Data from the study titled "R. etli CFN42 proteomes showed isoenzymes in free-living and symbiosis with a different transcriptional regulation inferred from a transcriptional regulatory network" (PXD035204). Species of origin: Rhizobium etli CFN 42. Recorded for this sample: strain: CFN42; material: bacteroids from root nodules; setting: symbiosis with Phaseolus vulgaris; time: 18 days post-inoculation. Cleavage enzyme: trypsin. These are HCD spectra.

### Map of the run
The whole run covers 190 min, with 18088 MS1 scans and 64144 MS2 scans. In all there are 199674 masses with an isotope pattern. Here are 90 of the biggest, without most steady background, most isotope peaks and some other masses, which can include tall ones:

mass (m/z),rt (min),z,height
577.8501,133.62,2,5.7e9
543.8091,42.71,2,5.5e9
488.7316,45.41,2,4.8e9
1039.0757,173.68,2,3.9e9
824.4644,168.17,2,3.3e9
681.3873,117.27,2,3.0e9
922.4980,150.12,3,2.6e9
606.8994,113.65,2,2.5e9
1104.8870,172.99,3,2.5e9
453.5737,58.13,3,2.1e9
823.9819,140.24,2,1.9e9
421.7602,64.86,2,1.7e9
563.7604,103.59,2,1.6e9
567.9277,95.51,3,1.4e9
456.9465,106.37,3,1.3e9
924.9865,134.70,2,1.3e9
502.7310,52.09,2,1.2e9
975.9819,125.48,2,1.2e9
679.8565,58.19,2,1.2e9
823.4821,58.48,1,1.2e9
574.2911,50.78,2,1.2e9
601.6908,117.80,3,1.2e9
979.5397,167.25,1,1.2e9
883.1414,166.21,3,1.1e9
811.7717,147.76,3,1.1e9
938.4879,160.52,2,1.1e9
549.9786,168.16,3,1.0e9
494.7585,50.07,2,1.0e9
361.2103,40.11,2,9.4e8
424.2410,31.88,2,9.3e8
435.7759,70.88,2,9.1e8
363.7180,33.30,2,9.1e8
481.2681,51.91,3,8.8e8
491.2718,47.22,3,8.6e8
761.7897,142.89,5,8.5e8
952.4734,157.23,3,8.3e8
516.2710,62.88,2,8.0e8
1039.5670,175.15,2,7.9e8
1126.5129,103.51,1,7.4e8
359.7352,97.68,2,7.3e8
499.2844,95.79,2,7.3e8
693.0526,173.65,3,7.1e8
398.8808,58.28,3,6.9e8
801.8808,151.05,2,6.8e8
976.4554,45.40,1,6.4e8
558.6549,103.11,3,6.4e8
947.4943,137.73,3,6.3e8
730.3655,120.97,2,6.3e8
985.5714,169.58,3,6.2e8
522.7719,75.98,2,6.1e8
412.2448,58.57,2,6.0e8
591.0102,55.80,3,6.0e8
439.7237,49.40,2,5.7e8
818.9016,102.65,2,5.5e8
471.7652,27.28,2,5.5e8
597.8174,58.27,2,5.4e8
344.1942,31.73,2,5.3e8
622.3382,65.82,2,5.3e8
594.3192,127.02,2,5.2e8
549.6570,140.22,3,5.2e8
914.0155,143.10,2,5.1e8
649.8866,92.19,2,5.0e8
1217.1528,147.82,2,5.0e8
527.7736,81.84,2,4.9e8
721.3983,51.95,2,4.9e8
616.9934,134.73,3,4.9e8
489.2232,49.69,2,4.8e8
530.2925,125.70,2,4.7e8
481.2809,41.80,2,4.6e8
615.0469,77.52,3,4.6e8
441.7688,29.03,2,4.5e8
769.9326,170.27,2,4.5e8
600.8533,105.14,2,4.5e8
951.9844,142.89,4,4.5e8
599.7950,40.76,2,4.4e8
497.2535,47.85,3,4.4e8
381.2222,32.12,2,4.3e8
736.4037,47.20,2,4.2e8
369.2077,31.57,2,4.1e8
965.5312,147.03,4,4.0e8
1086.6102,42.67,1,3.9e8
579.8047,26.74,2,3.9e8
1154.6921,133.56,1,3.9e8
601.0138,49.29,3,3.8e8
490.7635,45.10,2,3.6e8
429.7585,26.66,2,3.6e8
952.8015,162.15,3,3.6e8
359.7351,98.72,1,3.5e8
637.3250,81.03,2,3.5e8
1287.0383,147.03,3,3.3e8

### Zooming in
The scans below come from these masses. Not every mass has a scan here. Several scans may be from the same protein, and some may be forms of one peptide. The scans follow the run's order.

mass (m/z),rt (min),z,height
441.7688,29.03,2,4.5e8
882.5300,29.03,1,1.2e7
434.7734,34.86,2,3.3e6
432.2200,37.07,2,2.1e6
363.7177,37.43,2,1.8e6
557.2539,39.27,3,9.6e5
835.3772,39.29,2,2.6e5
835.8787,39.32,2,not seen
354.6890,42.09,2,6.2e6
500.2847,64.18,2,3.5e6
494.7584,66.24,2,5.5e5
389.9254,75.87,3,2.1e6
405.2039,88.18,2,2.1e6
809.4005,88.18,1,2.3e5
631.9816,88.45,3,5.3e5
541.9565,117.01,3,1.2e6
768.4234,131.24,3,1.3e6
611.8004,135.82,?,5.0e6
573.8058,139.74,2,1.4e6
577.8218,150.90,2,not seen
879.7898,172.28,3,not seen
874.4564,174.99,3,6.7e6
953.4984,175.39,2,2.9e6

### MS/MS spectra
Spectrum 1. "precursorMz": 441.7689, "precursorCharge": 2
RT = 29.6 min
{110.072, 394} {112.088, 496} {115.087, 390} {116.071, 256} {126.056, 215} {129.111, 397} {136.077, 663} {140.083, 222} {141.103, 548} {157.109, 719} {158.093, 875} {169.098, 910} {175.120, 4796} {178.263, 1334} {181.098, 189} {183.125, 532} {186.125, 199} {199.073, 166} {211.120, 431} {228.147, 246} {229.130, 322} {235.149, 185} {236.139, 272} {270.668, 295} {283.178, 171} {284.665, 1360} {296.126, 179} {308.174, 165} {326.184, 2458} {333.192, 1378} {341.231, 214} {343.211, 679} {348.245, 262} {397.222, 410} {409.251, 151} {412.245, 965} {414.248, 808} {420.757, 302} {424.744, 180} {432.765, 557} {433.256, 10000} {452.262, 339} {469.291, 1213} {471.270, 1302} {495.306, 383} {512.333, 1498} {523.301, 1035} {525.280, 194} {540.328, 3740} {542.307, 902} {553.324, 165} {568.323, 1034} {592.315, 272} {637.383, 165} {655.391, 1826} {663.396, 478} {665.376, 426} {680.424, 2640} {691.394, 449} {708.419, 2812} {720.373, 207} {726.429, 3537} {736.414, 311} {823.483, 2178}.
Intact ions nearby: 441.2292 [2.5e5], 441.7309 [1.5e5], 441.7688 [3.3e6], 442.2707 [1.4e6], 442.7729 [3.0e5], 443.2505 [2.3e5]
Proposed peptide: RALQAPAR
Certainty: 99%
Competing matches: -
Interpreted peaks:
112.088 → imm R-NH3
141.103 → int. AP-CO
157.109 → y1-H2O
158.093 → y1-NH3
169.098 → int. AP
175.120 → y1
211.120 → b2-NH3
228.147 → b2
229.130 → y2-NH3
235.149 → b4++
270.668 → b5++
326.184 → y3-NH3
341.231 → b3
343.211 → y3
397.222 → y4-NH3
414.248 → y4
432.765 → p-H2O++
433.256 → p-NH3++
452.262 → b4-NH3
469.291 → b4
512.333 → a5
523.301 → b5-NH3
525.280 → y5-NH3
540.328 → b5
542.307 → y5
637.383 → b6
655.391 → y6
680.424 → a7
691.394 → b7-NH3
708.419 → b7
726.429 → y7

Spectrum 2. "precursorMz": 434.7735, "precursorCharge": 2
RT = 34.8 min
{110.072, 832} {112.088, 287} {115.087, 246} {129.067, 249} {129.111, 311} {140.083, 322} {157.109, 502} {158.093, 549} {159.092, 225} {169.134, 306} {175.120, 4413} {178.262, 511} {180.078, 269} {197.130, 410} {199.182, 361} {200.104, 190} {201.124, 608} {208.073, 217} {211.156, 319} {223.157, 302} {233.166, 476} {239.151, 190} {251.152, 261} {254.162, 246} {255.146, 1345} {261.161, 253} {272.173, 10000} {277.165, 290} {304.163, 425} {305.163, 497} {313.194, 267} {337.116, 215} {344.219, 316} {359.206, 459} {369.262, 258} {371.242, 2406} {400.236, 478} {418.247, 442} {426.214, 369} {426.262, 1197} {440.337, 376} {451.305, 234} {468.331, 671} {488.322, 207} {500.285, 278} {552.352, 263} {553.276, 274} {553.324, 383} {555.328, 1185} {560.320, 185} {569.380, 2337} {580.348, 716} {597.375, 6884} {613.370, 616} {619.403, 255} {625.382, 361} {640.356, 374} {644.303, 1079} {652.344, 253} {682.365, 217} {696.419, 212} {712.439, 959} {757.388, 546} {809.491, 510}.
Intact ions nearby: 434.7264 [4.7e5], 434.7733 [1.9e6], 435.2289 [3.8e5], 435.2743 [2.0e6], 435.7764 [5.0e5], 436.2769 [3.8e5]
Proposed peptide: RVIVEPR
Certainty: 99%
Competing matches: -
Interpreted peaks:
112.088 → imm R-NH3
157.109 → y1-H2O
158.093 → y1-NH3
175.120 → y1
239.151 → b2-NH3
254.162 → y2-H2O
255.146 → y2-NH3
272.173 → y2
369.262 → b3
426.262 → p-NH3++
440.337 → a4
451.305 → b4-NH3
468.331 → b4
500.285 → y4
569.380 → a5
580.348 → b5-NH3
597.375 → b5
613.370 → y5
712.439 → y6

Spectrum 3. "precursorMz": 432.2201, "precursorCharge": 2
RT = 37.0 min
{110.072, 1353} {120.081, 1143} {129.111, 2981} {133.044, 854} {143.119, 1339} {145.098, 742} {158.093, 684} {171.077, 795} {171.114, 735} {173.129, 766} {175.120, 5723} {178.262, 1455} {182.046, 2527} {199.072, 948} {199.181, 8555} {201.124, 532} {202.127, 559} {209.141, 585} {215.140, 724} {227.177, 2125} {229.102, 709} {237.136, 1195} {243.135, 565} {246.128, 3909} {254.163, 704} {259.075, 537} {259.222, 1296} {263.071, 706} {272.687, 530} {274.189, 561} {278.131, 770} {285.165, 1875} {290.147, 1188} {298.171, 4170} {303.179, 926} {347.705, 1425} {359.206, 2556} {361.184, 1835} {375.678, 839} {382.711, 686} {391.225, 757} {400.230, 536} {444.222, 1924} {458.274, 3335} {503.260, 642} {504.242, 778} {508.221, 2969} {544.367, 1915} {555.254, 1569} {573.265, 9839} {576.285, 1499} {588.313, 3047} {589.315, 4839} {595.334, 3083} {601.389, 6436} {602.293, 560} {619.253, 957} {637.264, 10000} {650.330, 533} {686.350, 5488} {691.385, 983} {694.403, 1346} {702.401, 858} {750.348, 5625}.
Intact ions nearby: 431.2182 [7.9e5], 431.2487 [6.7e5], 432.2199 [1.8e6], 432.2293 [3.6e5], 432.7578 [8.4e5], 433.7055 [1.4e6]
Proposed peptide: ILEM[+15.9949]ADR
Certainty: 99%
Competing matches: -
Interpreted peaks:
158.093 → y1-NH3
175.120 → y1
199.181 → a2
227.177 → b2
290.147 → y2
361.184 → y3
375.678 → y6++
444.222 → y4-CH4SO
503.260 → b4
508.221 → y4
573.265 → y5-CH4SO
619.253 → y5-H2O
637.264 → y5
686.350 → y6-CH4SO
750.348 → y6

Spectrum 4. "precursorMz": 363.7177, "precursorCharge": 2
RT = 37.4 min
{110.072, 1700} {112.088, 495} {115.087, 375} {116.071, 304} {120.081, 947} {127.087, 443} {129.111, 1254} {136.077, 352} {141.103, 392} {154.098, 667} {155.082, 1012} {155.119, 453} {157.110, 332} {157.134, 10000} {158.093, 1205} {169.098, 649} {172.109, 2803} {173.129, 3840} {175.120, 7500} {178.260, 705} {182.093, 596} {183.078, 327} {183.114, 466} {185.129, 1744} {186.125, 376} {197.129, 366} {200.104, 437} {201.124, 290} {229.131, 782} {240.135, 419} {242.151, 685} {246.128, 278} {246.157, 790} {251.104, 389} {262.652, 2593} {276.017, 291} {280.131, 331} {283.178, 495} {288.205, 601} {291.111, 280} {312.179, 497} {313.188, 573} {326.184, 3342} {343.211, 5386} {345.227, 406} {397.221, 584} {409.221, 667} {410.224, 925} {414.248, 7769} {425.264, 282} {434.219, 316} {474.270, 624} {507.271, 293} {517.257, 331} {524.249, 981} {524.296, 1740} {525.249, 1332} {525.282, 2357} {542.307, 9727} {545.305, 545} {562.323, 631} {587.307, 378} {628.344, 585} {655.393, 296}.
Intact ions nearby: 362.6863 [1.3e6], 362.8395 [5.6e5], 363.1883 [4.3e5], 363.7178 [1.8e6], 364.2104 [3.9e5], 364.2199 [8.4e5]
Compared with scan 1, the neutral mass is about 156.10 Da lighter. Shared peaks include scan 1's y1, y3, y4, y5 and y6. Shifted by that mass: scan 1's b3 to 185.129 (b2 here), b4 to 313.188 (b3 here).
Proposed peptide: ALQAPAR
Certainty: 99%
Competing matches: -
Interpreted peaks:
112.088 → imm R-NH3
141.103 → int. AP-CO
157.110 → y1-H2O
157.134 → a2
158.093 → y1-NH3
169.098 → int. AP
172.109 → int. QA-CO
175.120 → y1
185.129 → b2
200.104 → int. QA
229.131 → y2-NH3
240.135 → int. APA
242.151 → int. LQ
246.157 → y2
313.188 → b3
326.184 → y3-NH3
343.211 → y3
397.221 → y4-NH3
414.248 → y4
525.282 → y5-NH3
542.307 → y5
655.393 → y6

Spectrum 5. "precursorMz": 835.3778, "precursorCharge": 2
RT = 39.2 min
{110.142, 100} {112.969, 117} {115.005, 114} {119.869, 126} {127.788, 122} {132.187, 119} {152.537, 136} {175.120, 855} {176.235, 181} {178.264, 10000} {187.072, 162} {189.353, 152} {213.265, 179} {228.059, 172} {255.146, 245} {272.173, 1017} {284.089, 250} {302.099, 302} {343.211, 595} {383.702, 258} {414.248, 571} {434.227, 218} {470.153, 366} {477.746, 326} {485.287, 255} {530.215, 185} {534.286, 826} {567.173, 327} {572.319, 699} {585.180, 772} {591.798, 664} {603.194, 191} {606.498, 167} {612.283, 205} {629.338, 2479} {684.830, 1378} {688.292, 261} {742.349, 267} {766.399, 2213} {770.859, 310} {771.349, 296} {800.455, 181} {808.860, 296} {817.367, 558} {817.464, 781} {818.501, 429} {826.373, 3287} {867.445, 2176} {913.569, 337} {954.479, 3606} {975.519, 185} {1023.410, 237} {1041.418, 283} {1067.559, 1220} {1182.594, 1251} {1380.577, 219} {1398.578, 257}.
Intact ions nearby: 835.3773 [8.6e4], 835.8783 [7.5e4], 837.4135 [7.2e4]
Proposed peptide: EGDGEDLSTHGSAAAPR
Certainty: 99%
Competing matches: -
Interpreted peaks:
175.120 → y1
187.072 → b2
255.146 → y2-NH3
272.173 → y2
284.089 → b3-H2O
302.099 → b3
343.211 → y3
383.702 → y8++
414.248 → y4
434.227 → y9++
470.153 → b5-H2O
477.746 → y10++
485.287 → y5
534.286 → y11++
572.319 → y6
585.180 → b6-H2O
591.798 → y12++
603.194 → b6
629.338 → y7
684.830 → y14++
742.349 → y15++
766.399 → y8
770.859 → y16++
826.373 → p-H2O++
867.445 → y9
954.479 → y10
1023.410 → b10-H2O
1041.418 → b10
1067.559 → y11
1182.594 → y12
1380.577 → b15-H2O
1398.578 → b15

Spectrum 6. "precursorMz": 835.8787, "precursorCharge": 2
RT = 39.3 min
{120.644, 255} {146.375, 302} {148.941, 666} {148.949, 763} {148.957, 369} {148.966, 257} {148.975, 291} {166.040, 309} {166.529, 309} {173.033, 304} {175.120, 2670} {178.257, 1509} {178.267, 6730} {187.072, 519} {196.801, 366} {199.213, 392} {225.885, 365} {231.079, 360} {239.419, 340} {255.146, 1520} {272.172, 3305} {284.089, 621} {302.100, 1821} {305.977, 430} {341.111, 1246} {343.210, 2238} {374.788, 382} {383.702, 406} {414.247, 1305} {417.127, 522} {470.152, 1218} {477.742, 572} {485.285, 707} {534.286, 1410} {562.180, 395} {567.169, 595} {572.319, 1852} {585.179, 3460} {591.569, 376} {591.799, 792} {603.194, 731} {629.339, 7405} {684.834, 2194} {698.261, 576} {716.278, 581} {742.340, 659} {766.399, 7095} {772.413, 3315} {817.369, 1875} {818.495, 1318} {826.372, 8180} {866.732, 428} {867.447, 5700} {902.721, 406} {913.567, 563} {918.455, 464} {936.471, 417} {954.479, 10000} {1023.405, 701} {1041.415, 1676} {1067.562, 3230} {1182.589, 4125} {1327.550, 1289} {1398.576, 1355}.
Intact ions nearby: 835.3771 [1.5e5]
Proposed peptide: EGDGEDLSTHGSAAAPR as its M+1 isotope
Certainty: 99%
Competing matches: -
Interpreted peaks:
175.120 → y1
187.072 → b2
255.146 → y2-NH3
272.172 → y2
284.089 → b3-H2O
302.100 → b3
341.111 → b4-H2O
343.210 → y3
383.702 → y8++
414.247 → y4
417.127 → int. DGED
470.152 → b5-H2O
477.742 → y10++
485.285 → y5
534.286 → y11++
572.319 → y6
585.179 → b6-H2O
591.799 → y12++
603.194 → b6
629.339 → y7
684.834 → y14++
698.261 → b7-H2O
716.278 → b7
742.340 → y15++
766.399 → y8
826.372 → p-H2O++
867.447 → y9
936.471 → y10-H2O
954.479 → y10
1023.405 → b10-H2O
1041.415 → b10
1067.562 → y11
1182.589 → y12
1327.550 → b14
1398.576 → b15

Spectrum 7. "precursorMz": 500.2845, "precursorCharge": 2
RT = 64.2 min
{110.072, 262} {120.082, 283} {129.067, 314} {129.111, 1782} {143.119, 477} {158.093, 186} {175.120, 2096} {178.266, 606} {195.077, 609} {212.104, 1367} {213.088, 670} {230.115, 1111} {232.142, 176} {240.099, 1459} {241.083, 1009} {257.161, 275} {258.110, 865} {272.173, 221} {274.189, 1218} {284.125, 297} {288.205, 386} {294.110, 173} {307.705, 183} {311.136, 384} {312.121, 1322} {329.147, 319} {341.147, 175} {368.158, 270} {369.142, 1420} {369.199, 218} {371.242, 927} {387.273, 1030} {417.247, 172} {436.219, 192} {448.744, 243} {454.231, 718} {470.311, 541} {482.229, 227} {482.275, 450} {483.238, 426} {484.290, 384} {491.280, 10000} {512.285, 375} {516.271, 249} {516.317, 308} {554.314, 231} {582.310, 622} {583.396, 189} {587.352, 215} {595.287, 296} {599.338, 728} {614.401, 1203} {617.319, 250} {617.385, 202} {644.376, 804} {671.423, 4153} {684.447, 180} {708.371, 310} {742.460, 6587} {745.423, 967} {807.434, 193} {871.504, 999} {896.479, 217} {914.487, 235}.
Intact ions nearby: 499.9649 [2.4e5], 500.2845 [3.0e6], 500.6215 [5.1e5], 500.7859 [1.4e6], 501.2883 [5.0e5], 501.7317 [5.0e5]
Proposed peptide: QEAGINIVR
Certainty: 99%
Competing matches: -
Interpreted peaks:
129.067 → int. AG
158.093 → y1-NH3
175.120 → y1
230.115 → a2
240.099 → b2-H2O
241.083 → b2-NH3
257.161 → y2-NH3
258.110 → b2
274.189 → y2
307.705 → y5++
311.136 → b3-H2O
312.121 → b3-NH3
329.147 → b3
368.158 → b4-H2O
369.142 → b4-NH3
387.273 → y3
482.229 → b5-NH3
484.290 → y4-NH3
491.280 → p-H2O++
595.287 → b6-H2O
614.401 → y5
671.423 → y6
708.371 → b7-H2O
742.460 → y7
807.434 → b8-H2O
871.504 → y8

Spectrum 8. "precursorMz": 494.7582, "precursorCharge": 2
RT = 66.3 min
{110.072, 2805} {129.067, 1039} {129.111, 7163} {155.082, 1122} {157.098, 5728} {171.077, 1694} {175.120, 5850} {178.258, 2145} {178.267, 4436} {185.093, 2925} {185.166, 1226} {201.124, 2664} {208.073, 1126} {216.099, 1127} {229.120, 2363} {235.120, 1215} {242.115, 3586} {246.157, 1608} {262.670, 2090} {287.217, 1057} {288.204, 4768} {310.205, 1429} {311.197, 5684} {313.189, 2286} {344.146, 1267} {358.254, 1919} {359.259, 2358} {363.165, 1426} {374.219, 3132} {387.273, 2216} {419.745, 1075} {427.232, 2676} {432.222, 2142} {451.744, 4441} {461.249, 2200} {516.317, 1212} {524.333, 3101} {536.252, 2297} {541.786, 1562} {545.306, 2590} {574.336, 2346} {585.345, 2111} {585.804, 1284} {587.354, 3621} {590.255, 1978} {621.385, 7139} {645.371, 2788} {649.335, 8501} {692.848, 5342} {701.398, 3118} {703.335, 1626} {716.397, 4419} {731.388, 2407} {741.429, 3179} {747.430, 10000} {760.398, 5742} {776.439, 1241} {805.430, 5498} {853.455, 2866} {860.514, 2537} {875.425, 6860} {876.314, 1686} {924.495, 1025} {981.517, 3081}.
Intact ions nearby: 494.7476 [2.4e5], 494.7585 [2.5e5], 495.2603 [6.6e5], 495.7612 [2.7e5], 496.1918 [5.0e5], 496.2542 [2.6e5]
Proposed peptide: IDDALNATR
Certainty: 99%
Competing matches: -
Interpreted peaks:
175.120 → y1
201.124 → a2
229.120 → b2
344.146 → b3
461.249 → y4
574.336 → y5
645.371 → y6
760.398 → y7
875.425 → y8
Probable second peptide in the scan: SPGVLDM[+15.9949]VR/2 at m/z 495.26, with b2 185.093, b3 242.115, y4 536.252, y5 649.335, y7 805.430

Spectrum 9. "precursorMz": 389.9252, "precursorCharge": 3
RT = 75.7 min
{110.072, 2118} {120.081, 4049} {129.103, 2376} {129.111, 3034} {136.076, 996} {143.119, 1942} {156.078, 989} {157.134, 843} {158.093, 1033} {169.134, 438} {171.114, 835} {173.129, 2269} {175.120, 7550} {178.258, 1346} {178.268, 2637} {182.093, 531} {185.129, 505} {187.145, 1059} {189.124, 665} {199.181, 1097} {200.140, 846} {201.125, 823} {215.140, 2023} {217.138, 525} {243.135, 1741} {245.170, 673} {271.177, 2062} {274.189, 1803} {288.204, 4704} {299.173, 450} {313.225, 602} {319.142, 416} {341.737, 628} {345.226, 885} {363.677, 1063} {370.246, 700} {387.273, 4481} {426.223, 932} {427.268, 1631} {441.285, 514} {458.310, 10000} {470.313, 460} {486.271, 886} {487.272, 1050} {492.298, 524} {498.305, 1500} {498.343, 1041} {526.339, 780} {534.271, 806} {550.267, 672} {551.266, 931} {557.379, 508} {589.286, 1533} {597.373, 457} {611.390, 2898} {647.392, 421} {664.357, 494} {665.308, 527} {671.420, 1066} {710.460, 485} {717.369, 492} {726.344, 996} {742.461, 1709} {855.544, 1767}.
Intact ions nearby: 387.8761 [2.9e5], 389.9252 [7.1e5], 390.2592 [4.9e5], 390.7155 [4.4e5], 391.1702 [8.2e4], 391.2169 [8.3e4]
Proposed peptide: LAKLAGGVAVIR
Certainty: 99%
Competing matches: -
Interpreted peaks:
143.119 → int. VA-CO
157.134 → a2
158.093 → y1-NH3
171.114 → int. VA
175.120 → y1
185.129 → b2
200.140 → int. AK
271.177 → y2-NH3
288.204 → y2
299.173 → int. LAGG
313.225 → b3
370.246 → y3-NH3
387.273 → y3
441.285 → y4-NH3
458.310 → y4
557.379 → y5
597.373 → y6-NH3
611.390 → b7
671.420 → y7
710.460 → b8
742.461 → y8
855.544 → y9

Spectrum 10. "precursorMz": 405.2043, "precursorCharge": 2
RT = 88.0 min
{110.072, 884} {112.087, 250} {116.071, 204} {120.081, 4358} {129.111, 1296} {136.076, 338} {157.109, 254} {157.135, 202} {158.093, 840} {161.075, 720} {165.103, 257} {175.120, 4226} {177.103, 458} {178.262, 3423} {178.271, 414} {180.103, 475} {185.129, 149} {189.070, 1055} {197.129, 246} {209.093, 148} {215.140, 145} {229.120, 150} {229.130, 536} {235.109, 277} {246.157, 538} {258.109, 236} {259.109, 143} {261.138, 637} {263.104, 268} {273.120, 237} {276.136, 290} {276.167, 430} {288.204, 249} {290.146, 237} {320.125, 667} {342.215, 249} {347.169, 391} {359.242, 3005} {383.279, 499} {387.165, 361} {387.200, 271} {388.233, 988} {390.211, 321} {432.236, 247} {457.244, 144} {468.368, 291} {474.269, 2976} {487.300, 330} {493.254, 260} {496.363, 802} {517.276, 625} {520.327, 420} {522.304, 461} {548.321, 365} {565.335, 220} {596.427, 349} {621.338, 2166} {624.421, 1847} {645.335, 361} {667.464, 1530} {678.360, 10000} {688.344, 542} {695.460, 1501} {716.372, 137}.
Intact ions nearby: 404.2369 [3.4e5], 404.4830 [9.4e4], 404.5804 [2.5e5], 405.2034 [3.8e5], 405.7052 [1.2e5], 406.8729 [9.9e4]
Proposed peptide: MGFDLAR
Certainty: 99%
Competing matches: -
Interpreted peaks:
112.087 → imm R-NH3
120.081 → imm F
157.109 → y1-H2O
157.135 → int. LA-CO
158.093 → y1-NH3
161.075 → a2
175.120 → y1
185.129 → int. LA
189.070 → b2
229.120 → int. DL
229.130 → y2-NH3
235.109 → int. FD-CO
246.157 → y2
263.104 → int. FD
320.125 → int. GFD
342.215 → y3-NH3
359.242 → y3
457.244 → y4-NH3
474.269 → y4
621.338 → y5
678.360 → y6

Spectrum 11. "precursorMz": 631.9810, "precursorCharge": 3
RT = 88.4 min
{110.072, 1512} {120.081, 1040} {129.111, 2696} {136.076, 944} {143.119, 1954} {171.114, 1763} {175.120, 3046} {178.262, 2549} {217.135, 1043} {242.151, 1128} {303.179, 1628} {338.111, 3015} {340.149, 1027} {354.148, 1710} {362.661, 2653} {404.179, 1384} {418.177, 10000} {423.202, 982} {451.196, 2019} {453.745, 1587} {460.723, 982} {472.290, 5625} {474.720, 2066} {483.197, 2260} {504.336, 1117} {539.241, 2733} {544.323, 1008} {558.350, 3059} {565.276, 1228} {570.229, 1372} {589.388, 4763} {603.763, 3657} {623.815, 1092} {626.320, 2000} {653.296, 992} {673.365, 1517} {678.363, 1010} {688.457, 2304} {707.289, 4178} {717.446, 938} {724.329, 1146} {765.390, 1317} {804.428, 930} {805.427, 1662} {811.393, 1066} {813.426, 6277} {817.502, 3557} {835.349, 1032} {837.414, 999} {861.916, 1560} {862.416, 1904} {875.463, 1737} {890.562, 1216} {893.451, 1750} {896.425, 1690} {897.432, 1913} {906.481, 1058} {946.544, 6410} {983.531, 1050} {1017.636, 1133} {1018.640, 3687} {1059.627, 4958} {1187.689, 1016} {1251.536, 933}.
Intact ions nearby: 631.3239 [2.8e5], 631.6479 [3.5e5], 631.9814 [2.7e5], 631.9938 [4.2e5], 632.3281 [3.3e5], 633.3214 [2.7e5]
Proposed peptide: VATDIFNHVHGDDPSIR as its M+1 isotope
Certainty: 75%
Competing matches: -
Interpreted peaks:
110.072 → imm H
120.081 → imm F
143.119 → a2
171.114 → b2
175.120 → y1
472.290 → y4
811.393 → y14++
861.916 → y15++
862.416 → y15++ iso1
896.425 → y8
897.432 → y16++

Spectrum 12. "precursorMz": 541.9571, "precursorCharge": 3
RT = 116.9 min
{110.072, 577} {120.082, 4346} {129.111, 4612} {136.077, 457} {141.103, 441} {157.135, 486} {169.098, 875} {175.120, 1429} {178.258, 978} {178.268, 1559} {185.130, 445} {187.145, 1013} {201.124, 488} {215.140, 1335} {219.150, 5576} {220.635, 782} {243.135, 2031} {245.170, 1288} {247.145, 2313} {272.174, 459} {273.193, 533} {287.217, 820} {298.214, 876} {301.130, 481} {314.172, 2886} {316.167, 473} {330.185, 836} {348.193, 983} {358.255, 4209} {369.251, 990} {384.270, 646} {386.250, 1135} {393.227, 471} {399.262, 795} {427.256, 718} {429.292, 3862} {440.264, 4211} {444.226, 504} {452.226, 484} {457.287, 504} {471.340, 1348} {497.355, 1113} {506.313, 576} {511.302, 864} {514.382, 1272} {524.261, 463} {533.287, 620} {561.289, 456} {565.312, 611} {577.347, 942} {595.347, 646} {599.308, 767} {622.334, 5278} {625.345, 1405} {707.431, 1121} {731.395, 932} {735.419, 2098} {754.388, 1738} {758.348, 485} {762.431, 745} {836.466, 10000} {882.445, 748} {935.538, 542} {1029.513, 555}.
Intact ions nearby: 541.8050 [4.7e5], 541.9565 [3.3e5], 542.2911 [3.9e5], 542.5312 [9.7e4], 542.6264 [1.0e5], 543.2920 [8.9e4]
Proposed peptide: LEAIPAFQENAPAPR
Certainty: 99%
Competing matches: -
Interpreted peaks:
120.082 → imm F
175.120 → y1
215.140 → a2
220.635 → y4++
243.135 → b2
272.174 → y2
314.172 → b3
316.167 → int. PAF
399.262 → a4
427.256 → b4
440.264 → y4
444.226 → int. PAFQ
511.302 → y5
595.347 → b6
599.308 → y11++
625.345 → y6
754.388 → y7
882.445 → y8
1029.513 → y9
Probable second peptide in the scan: FVTLGLNYR/2 at m/z 541.81, with b2 247.145, b3 348.193, y3 452.226, y4 565.312, y5 622.334, y6 735.419, y7 836.466, y8 935.538

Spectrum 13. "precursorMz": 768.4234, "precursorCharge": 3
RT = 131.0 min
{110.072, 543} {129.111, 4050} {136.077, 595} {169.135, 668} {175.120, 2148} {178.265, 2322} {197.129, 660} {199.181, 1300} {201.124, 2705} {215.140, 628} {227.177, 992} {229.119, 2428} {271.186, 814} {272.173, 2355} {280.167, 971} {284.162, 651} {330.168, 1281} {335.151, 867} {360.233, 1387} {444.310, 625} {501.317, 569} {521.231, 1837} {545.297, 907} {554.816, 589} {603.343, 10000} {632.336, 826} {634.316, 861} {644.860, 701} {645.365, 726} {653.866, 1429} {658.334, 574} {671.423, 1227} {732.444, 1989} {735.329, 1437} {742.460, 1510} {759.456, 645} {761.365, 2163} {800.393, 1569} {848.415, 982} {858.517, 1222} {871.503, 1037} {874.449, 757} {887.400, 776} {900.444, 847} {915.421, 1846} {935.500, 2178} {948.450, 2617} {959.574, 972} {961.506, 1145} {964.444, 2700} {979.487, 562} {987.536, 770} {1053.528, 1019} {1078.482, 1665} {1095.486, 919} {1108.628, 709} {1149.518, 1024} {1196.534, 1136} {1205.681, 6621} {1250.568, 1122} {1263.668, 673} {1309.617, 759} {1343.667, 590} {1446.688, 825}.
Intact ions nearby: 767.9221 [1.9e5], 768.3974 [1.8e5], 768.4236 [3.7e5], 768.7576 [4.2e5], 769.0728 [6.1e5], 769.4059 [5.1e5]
Proposed peptide: SSVKISAKGVNDDQEAGINIVR as its M+3 isotope
Certainty: 90%
Competing matches: -
Interpreted peaks:
175.120 → y1
501.317 → y4
671.423 → y6
742.460 → y7
858.517 → b9
871.503 → y8
1343.667 → y12

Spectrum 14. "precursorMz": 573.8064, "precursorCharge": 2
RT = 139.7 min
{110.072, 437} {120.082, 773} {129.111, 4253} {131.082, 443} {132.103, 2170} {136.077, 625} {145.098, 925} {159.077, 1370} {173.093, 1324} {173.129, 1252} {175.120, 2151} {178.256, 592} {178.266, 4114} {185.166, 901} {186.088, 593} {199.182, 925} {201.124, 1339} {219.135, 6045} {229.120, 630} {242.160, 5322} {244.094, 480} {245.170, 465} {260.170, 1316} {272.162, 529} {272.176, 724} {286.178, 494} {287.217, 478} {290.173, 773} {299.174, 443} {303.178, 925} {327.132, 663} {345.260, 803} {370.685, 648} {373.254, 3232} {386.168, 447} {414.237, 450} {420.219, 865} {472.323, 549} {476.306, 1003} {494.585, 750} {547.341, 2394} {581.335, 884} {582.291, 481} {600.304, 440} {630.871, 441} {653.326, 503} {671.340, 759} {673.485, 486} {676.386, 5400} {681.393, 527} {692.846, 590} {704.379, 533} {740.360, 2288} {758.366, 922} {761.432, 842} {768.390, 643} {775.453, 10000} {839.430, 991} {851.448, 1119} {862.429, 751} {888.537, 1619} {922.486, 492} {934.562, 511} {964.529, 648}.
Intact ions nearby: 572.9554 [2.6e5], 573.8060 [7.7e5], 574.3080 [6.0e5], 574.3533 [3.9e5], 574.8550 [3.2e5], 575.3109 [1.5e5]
Proposed peptide: TALQDAASVASL
Certainty: 99%
Competing matches: -
Interpreted peaks:
132.103 → y1
145.098 → a2
173.093 → b2
201.124 → y2-H2O
219.135 → y2
272.162 → y3-H2O
286.178 → b3
290.173 → y3
386.168 → int. QDAA
414.237 → b4
582.291 → b6-H2O
600.304 → b6
653.326 → b7-H2O
671.340 → b7
740.360 → b8-H2O
758.366 → b8
839.430 → b9-H2O

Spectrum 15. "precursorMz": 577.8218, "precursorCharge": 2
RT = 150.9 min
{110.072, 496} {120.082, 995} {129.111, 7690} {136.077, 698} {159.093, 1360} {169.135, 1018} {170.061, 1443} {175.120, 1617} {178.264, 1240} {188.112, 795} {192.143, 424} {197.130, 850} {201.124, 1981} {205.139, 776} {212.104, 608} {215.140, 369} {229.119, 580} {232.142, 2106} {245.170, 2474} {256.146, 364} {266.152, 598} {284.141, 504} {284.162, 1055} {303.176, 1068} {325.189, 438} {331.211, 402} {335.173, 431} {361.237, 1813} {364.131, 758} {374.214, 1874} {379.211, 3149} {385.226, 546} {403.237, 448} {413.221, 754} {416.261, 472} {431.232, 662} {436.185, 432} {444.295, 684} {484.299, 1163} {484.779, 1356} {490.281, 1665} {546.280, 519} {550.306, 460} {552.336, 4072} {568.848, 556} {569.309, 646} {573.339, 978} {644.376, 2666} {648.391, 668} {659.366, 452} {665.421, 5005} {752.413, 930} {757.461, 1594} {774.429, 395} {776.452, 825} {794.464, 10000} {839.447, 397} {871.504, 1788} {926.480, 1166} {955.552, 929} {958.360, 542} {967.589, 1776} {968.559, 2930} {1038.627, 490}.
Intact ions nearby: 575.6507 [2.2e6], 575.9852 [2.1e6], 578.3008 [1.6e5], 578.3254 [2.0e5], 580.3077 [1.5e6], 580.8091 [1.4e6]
Proposed peptide: WPNIAEIVGR
Certainty: 99%
Competing matches: -
Interpreted peaks:
159.093 → imm W
175.120 → y1
232.142 → y2
256.146 → a2
284.141 → b2
325.189 → int. PNI
331.211 → y3
444.295 → y4
484.779 → y9++
569.309 → p-NH3++
573.339 → y5
644.376 → y6
757.461 → y7
871.504 → y8
968.559 → y9

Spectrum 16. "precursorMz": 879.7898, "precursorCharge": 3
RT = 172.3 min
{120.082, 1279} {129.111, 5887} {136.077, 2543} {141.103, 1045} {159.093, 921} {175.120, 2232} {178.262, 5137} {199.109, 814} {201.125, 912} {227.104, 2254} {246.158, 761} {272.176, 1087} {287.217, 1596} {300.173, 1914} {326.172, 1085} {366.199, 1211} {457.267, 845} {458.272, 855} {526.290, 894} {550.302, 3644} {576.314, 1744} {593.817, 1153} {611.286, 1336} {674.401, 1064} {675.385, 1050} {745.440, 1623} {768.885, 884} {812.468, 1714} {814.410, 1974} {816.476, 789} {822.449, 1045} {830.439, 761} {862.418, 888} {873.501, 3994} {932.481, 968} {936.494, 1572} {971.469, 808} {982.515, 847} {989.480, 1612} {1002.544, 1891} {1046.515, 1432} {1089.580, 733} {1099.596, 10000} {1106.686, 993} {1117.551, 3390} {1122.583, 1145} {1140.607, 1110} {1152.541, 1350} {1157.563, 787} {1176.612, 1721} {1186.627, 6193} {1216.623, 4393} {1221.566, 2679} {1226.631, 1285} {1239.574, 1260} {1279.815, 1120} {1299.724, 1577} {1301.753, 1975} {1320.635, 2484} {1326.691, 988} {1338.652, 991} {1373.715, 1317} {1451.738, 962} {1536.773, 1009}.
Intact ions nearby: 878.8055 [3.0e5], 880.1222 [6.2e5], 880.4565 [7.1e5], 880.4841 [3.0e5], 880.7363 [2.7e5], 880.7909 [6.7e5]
Proposed peptide: VYM[+15.9949]LEHSIYSVISPEGAASILWR
Certainty: 98%
Competing matches: -
Interpreted peaks:
136.077 → imm Y
159.093 → imm W
175.120 → y1
199.109 → int. PE-CO
201.125 → int. SI
227.104 → int. PE
550.302 → y10++
593.817 → y11++
611.286 → b10-H2O++
674.401 → y5
745.440 → y6
816.476 → y7
873.501 → y8
971.469 → b8-H2O
989.480 → b8
1002.544 → y9
1099.596 → y10
1152.541 → b9
1186.627 → y11
1221.566 → b10-H2O
1239.574 → b10
1299.724 → y12
1320.635 → b11-H2O
1338.652 → b11
1451.738 → b12
Probable second peptide in the scan: IWLFQFNGSPAQQWNFVSLSNR/3 at m/z 880.45, with b2 300.173, y5 576.314, y6 675.385, y7 822.449, y8 936.494

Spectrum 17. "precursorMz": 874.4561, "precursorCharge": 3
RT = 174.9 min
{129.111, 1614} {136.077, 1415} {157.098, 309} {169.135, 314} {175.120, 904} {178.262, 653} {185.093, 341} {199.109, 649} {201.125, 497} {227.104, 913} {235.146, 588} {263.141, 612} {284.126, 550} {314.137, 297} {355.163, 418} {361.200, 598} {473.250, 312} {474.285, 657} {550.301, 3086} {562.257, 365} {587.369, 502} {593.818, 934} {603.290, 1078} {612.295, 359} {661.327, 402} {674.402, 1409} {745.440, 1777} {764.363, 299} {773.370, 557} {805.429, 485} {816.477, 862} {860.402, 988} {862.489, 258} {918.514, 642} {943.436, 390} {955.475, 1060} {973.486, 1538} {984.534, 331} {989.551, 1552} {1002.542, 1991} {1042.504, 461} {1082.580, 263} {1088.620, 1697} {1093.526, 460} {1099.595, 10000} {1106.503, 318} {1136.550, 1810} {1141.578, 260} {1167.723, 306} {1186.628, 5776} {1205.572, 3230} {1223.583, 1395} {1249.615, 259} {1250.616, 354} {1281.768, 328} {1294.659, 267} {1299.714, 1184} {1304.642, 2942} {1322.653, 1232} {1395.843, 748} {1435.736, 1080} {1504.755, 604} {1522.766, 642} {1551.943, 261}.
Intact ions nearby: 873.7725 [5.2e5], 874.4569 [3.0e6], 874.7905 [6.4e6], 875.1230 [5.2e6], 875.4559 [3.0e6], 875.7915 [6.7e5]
Relative to scan 16, the neutral mass is about 16.00 Da lighter. Recurring here: scan 16's y6, y7, y9, y10, y10++, y11, y11++ and y12. Moved by the same mass: that scan's b8 to 973.486, b9 to 1136.550, b10 to 1223.583, b11 to 1322.653, b12 to 1435.736.
Proposed peptide: VYMLEHSIYSVISPEGAASILWR
Certainty: 99%
Competing matches: -
Interpreted peaks:
136.077 → imm Y
157.098 → int. SP-CO
175.120 → y1
185.093 → int. SP
199.109 → int. PE-CO
201.125 → int. SI
227.104 → int. PE
235.146 → a2
263.141 → b2
284.126 → int. PEG
314.137 → int. SPE
355.163 → int. PEGA
361.200 → y2
474.285 → y3
550.301 → y10++
587.369 → y4
593.818 → y11++
603.290 → b10-H2O++
612.295 → b10++
674.402 → y5
745.440 → y6
773.370 → b6
816.477 → y7
860.402 → b7
955.475 → b8-H2O
973.486 → b8
984.534 → y9-H2O
1002.542 → y9
1099.595 → y10
1136.550 → b9
1186.628 → y11
1205.572 → b10-H2O
1223.583 → b10
1294.659 → a11
1299.714 → y12
1304.642 → b11-H2O
1322.653 → b11
1435.736 → b12
1504.755 → b13-H2O
1522.766 → b13

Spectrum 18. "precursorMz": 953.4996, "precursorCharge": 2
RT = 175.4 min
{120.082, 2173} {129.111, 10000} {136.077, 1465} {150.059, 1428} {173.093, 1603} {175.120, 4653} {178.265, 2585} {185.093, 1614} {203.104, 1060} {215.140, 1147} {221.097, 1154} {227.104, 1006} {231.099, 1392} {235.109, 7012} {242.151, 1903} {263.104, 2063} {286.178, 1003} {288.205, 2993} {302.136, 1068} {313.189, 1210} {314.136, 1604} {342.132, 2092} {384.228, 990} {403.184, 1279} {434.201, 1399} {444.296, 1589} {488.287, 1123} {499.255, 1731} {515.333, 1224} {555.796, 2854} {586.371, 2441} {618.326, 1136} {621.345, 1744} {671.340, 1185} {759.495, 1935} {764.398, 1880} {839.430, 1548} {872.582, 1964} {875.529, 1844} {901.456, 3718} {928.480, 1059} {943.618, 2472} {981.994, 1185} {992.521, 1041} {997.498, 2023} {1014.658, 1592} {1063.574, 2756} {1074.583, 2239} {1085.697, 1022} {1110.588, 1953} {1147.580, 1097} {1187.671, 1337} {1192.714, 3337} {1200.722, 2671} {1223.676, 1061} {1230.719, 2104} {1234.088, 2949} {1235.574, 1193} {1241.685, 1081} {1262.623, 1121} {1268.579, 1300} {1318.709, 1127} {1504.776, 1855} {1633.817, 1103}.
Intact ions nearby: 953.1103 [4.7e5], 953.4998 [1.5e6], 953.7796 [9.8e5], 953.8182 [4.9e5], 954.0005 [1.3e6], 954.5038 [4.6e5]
Compared with scan 14, the neutral mass is about 759.39 Da heavier. The peaks in common include scan 14's b2, b3 and b7.
Proposed peptide: TALQDAASVASLLITTEAM
Certainty: 90%
Competing matches: -
Interpreted peaks:
150.059 → y1
173.093 → b2
221.097 → y2
286.178 → b3
671.340 → b7
839.430 → b9-H2O
928.480 → b10
997.498 → b11-H2O
1110.588 → b12-H2O
1223.676 → b13-H2O
1241.685 → b13

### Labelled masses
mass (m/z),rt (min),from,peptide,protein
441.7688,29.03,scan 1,RALQAPAR,groEL1
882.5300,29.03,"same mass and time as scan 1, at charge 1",RALQAPAR,groEL1
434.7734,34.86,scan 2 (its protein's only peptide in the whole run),RVIVEPR,Hypothetical conserved protein (Q2K568) (rests on one peptide)
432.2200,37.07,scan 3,ILEM[+15.9949]ADR,accA
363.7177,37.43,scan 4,ALQAPAR,groEL1
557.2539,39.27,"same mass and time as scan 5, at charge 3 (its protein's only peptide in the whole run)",EGDGEDLSTHGSAAAPR,SAM-dependent methyltransferase protein (Q2KBB5) (rests on one peptide)
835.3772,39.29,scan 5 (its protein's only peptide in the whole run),EGDGEDLSTHGSAAAPR,SAM-dependent methyltransferase protein (Q2KBB5) (rests on one peptide)
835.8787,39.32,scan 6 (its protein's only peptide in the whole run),EGDGEDLSTHGSAAAPR as its M+1 isotope,SAM-dependent methyltransferase protein (Q2KBB5) (rests on one peptide)
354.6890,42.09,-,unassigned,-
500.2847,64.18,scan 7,QEAGINIVR,groEL1
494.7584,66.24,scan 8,IDDALNATR,groEL1
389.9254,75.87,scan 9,LAKLAGGVAVIR,groEL1 (or a close relative)
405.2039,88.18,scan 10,MGFDLAR,Probable maleylpyruvate isomerase protein (Q2K7J8)
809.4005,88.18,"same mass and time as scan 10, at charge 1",MGFDLAR,Probable maleylpyruvate isomerase protein (Q2K7J8)
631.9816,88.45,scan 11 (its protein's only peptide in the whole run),VATDIFNHVHGDDPSIR as its M+1 isotope (uncertain),"Serine 3-dehydrogenase (Q2K1M9), if the peptide is right (rests on one peptide)"
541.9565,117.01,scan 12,LEAIPAFQENAPAPR,Probable maleylpyruvate isomerase protein (Q2K7J8)
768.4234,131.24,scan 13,SSVKISAKGVNDDQEAGINIVR as its M+3 isotope,groEL1
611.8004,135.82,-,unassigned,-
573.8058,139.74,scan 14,TALQDAASVASL,groEL1
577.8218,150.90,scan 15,WPNIAEIVGR,Probable maleylpyruvate isomerase protein (Q2K7J8)
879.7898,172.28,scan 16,VYM[+15.9949]LEHSIYSVISPEGAASILWR,accA
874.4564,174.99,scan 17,VYMLEHSIYSVISPEGAASILWR,accA
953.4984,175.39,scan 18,TALQDAASVASLLITTEAM,groEL1

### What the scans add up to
- Scans 1, 4, 7, 8, 9, 13, 14 and 18: 8 peptides of Chaperonin GroEL 1 (groEL1, Q2KBZ7). These scans cover residues 369-380, 396-404, 422-451 and 502-520 of its 545 residues. 1 of the peptides could also come from a close relative.
- Scans 3, 16 and 17: 2 peptides of Acetyl-coenzyme A carboxylase carboxyl transferase subunit alpha (accA, Q2K3L0). These scans cover residues 143-149 and 214-236 of its 317 residues.
- Scans 10, 12 and 15: 3 peptides of Probable maleylpyruvate isomerase protein (RHE_CH02410, Q2K7J8). These scans cover residues 179-210 of its 211 residues.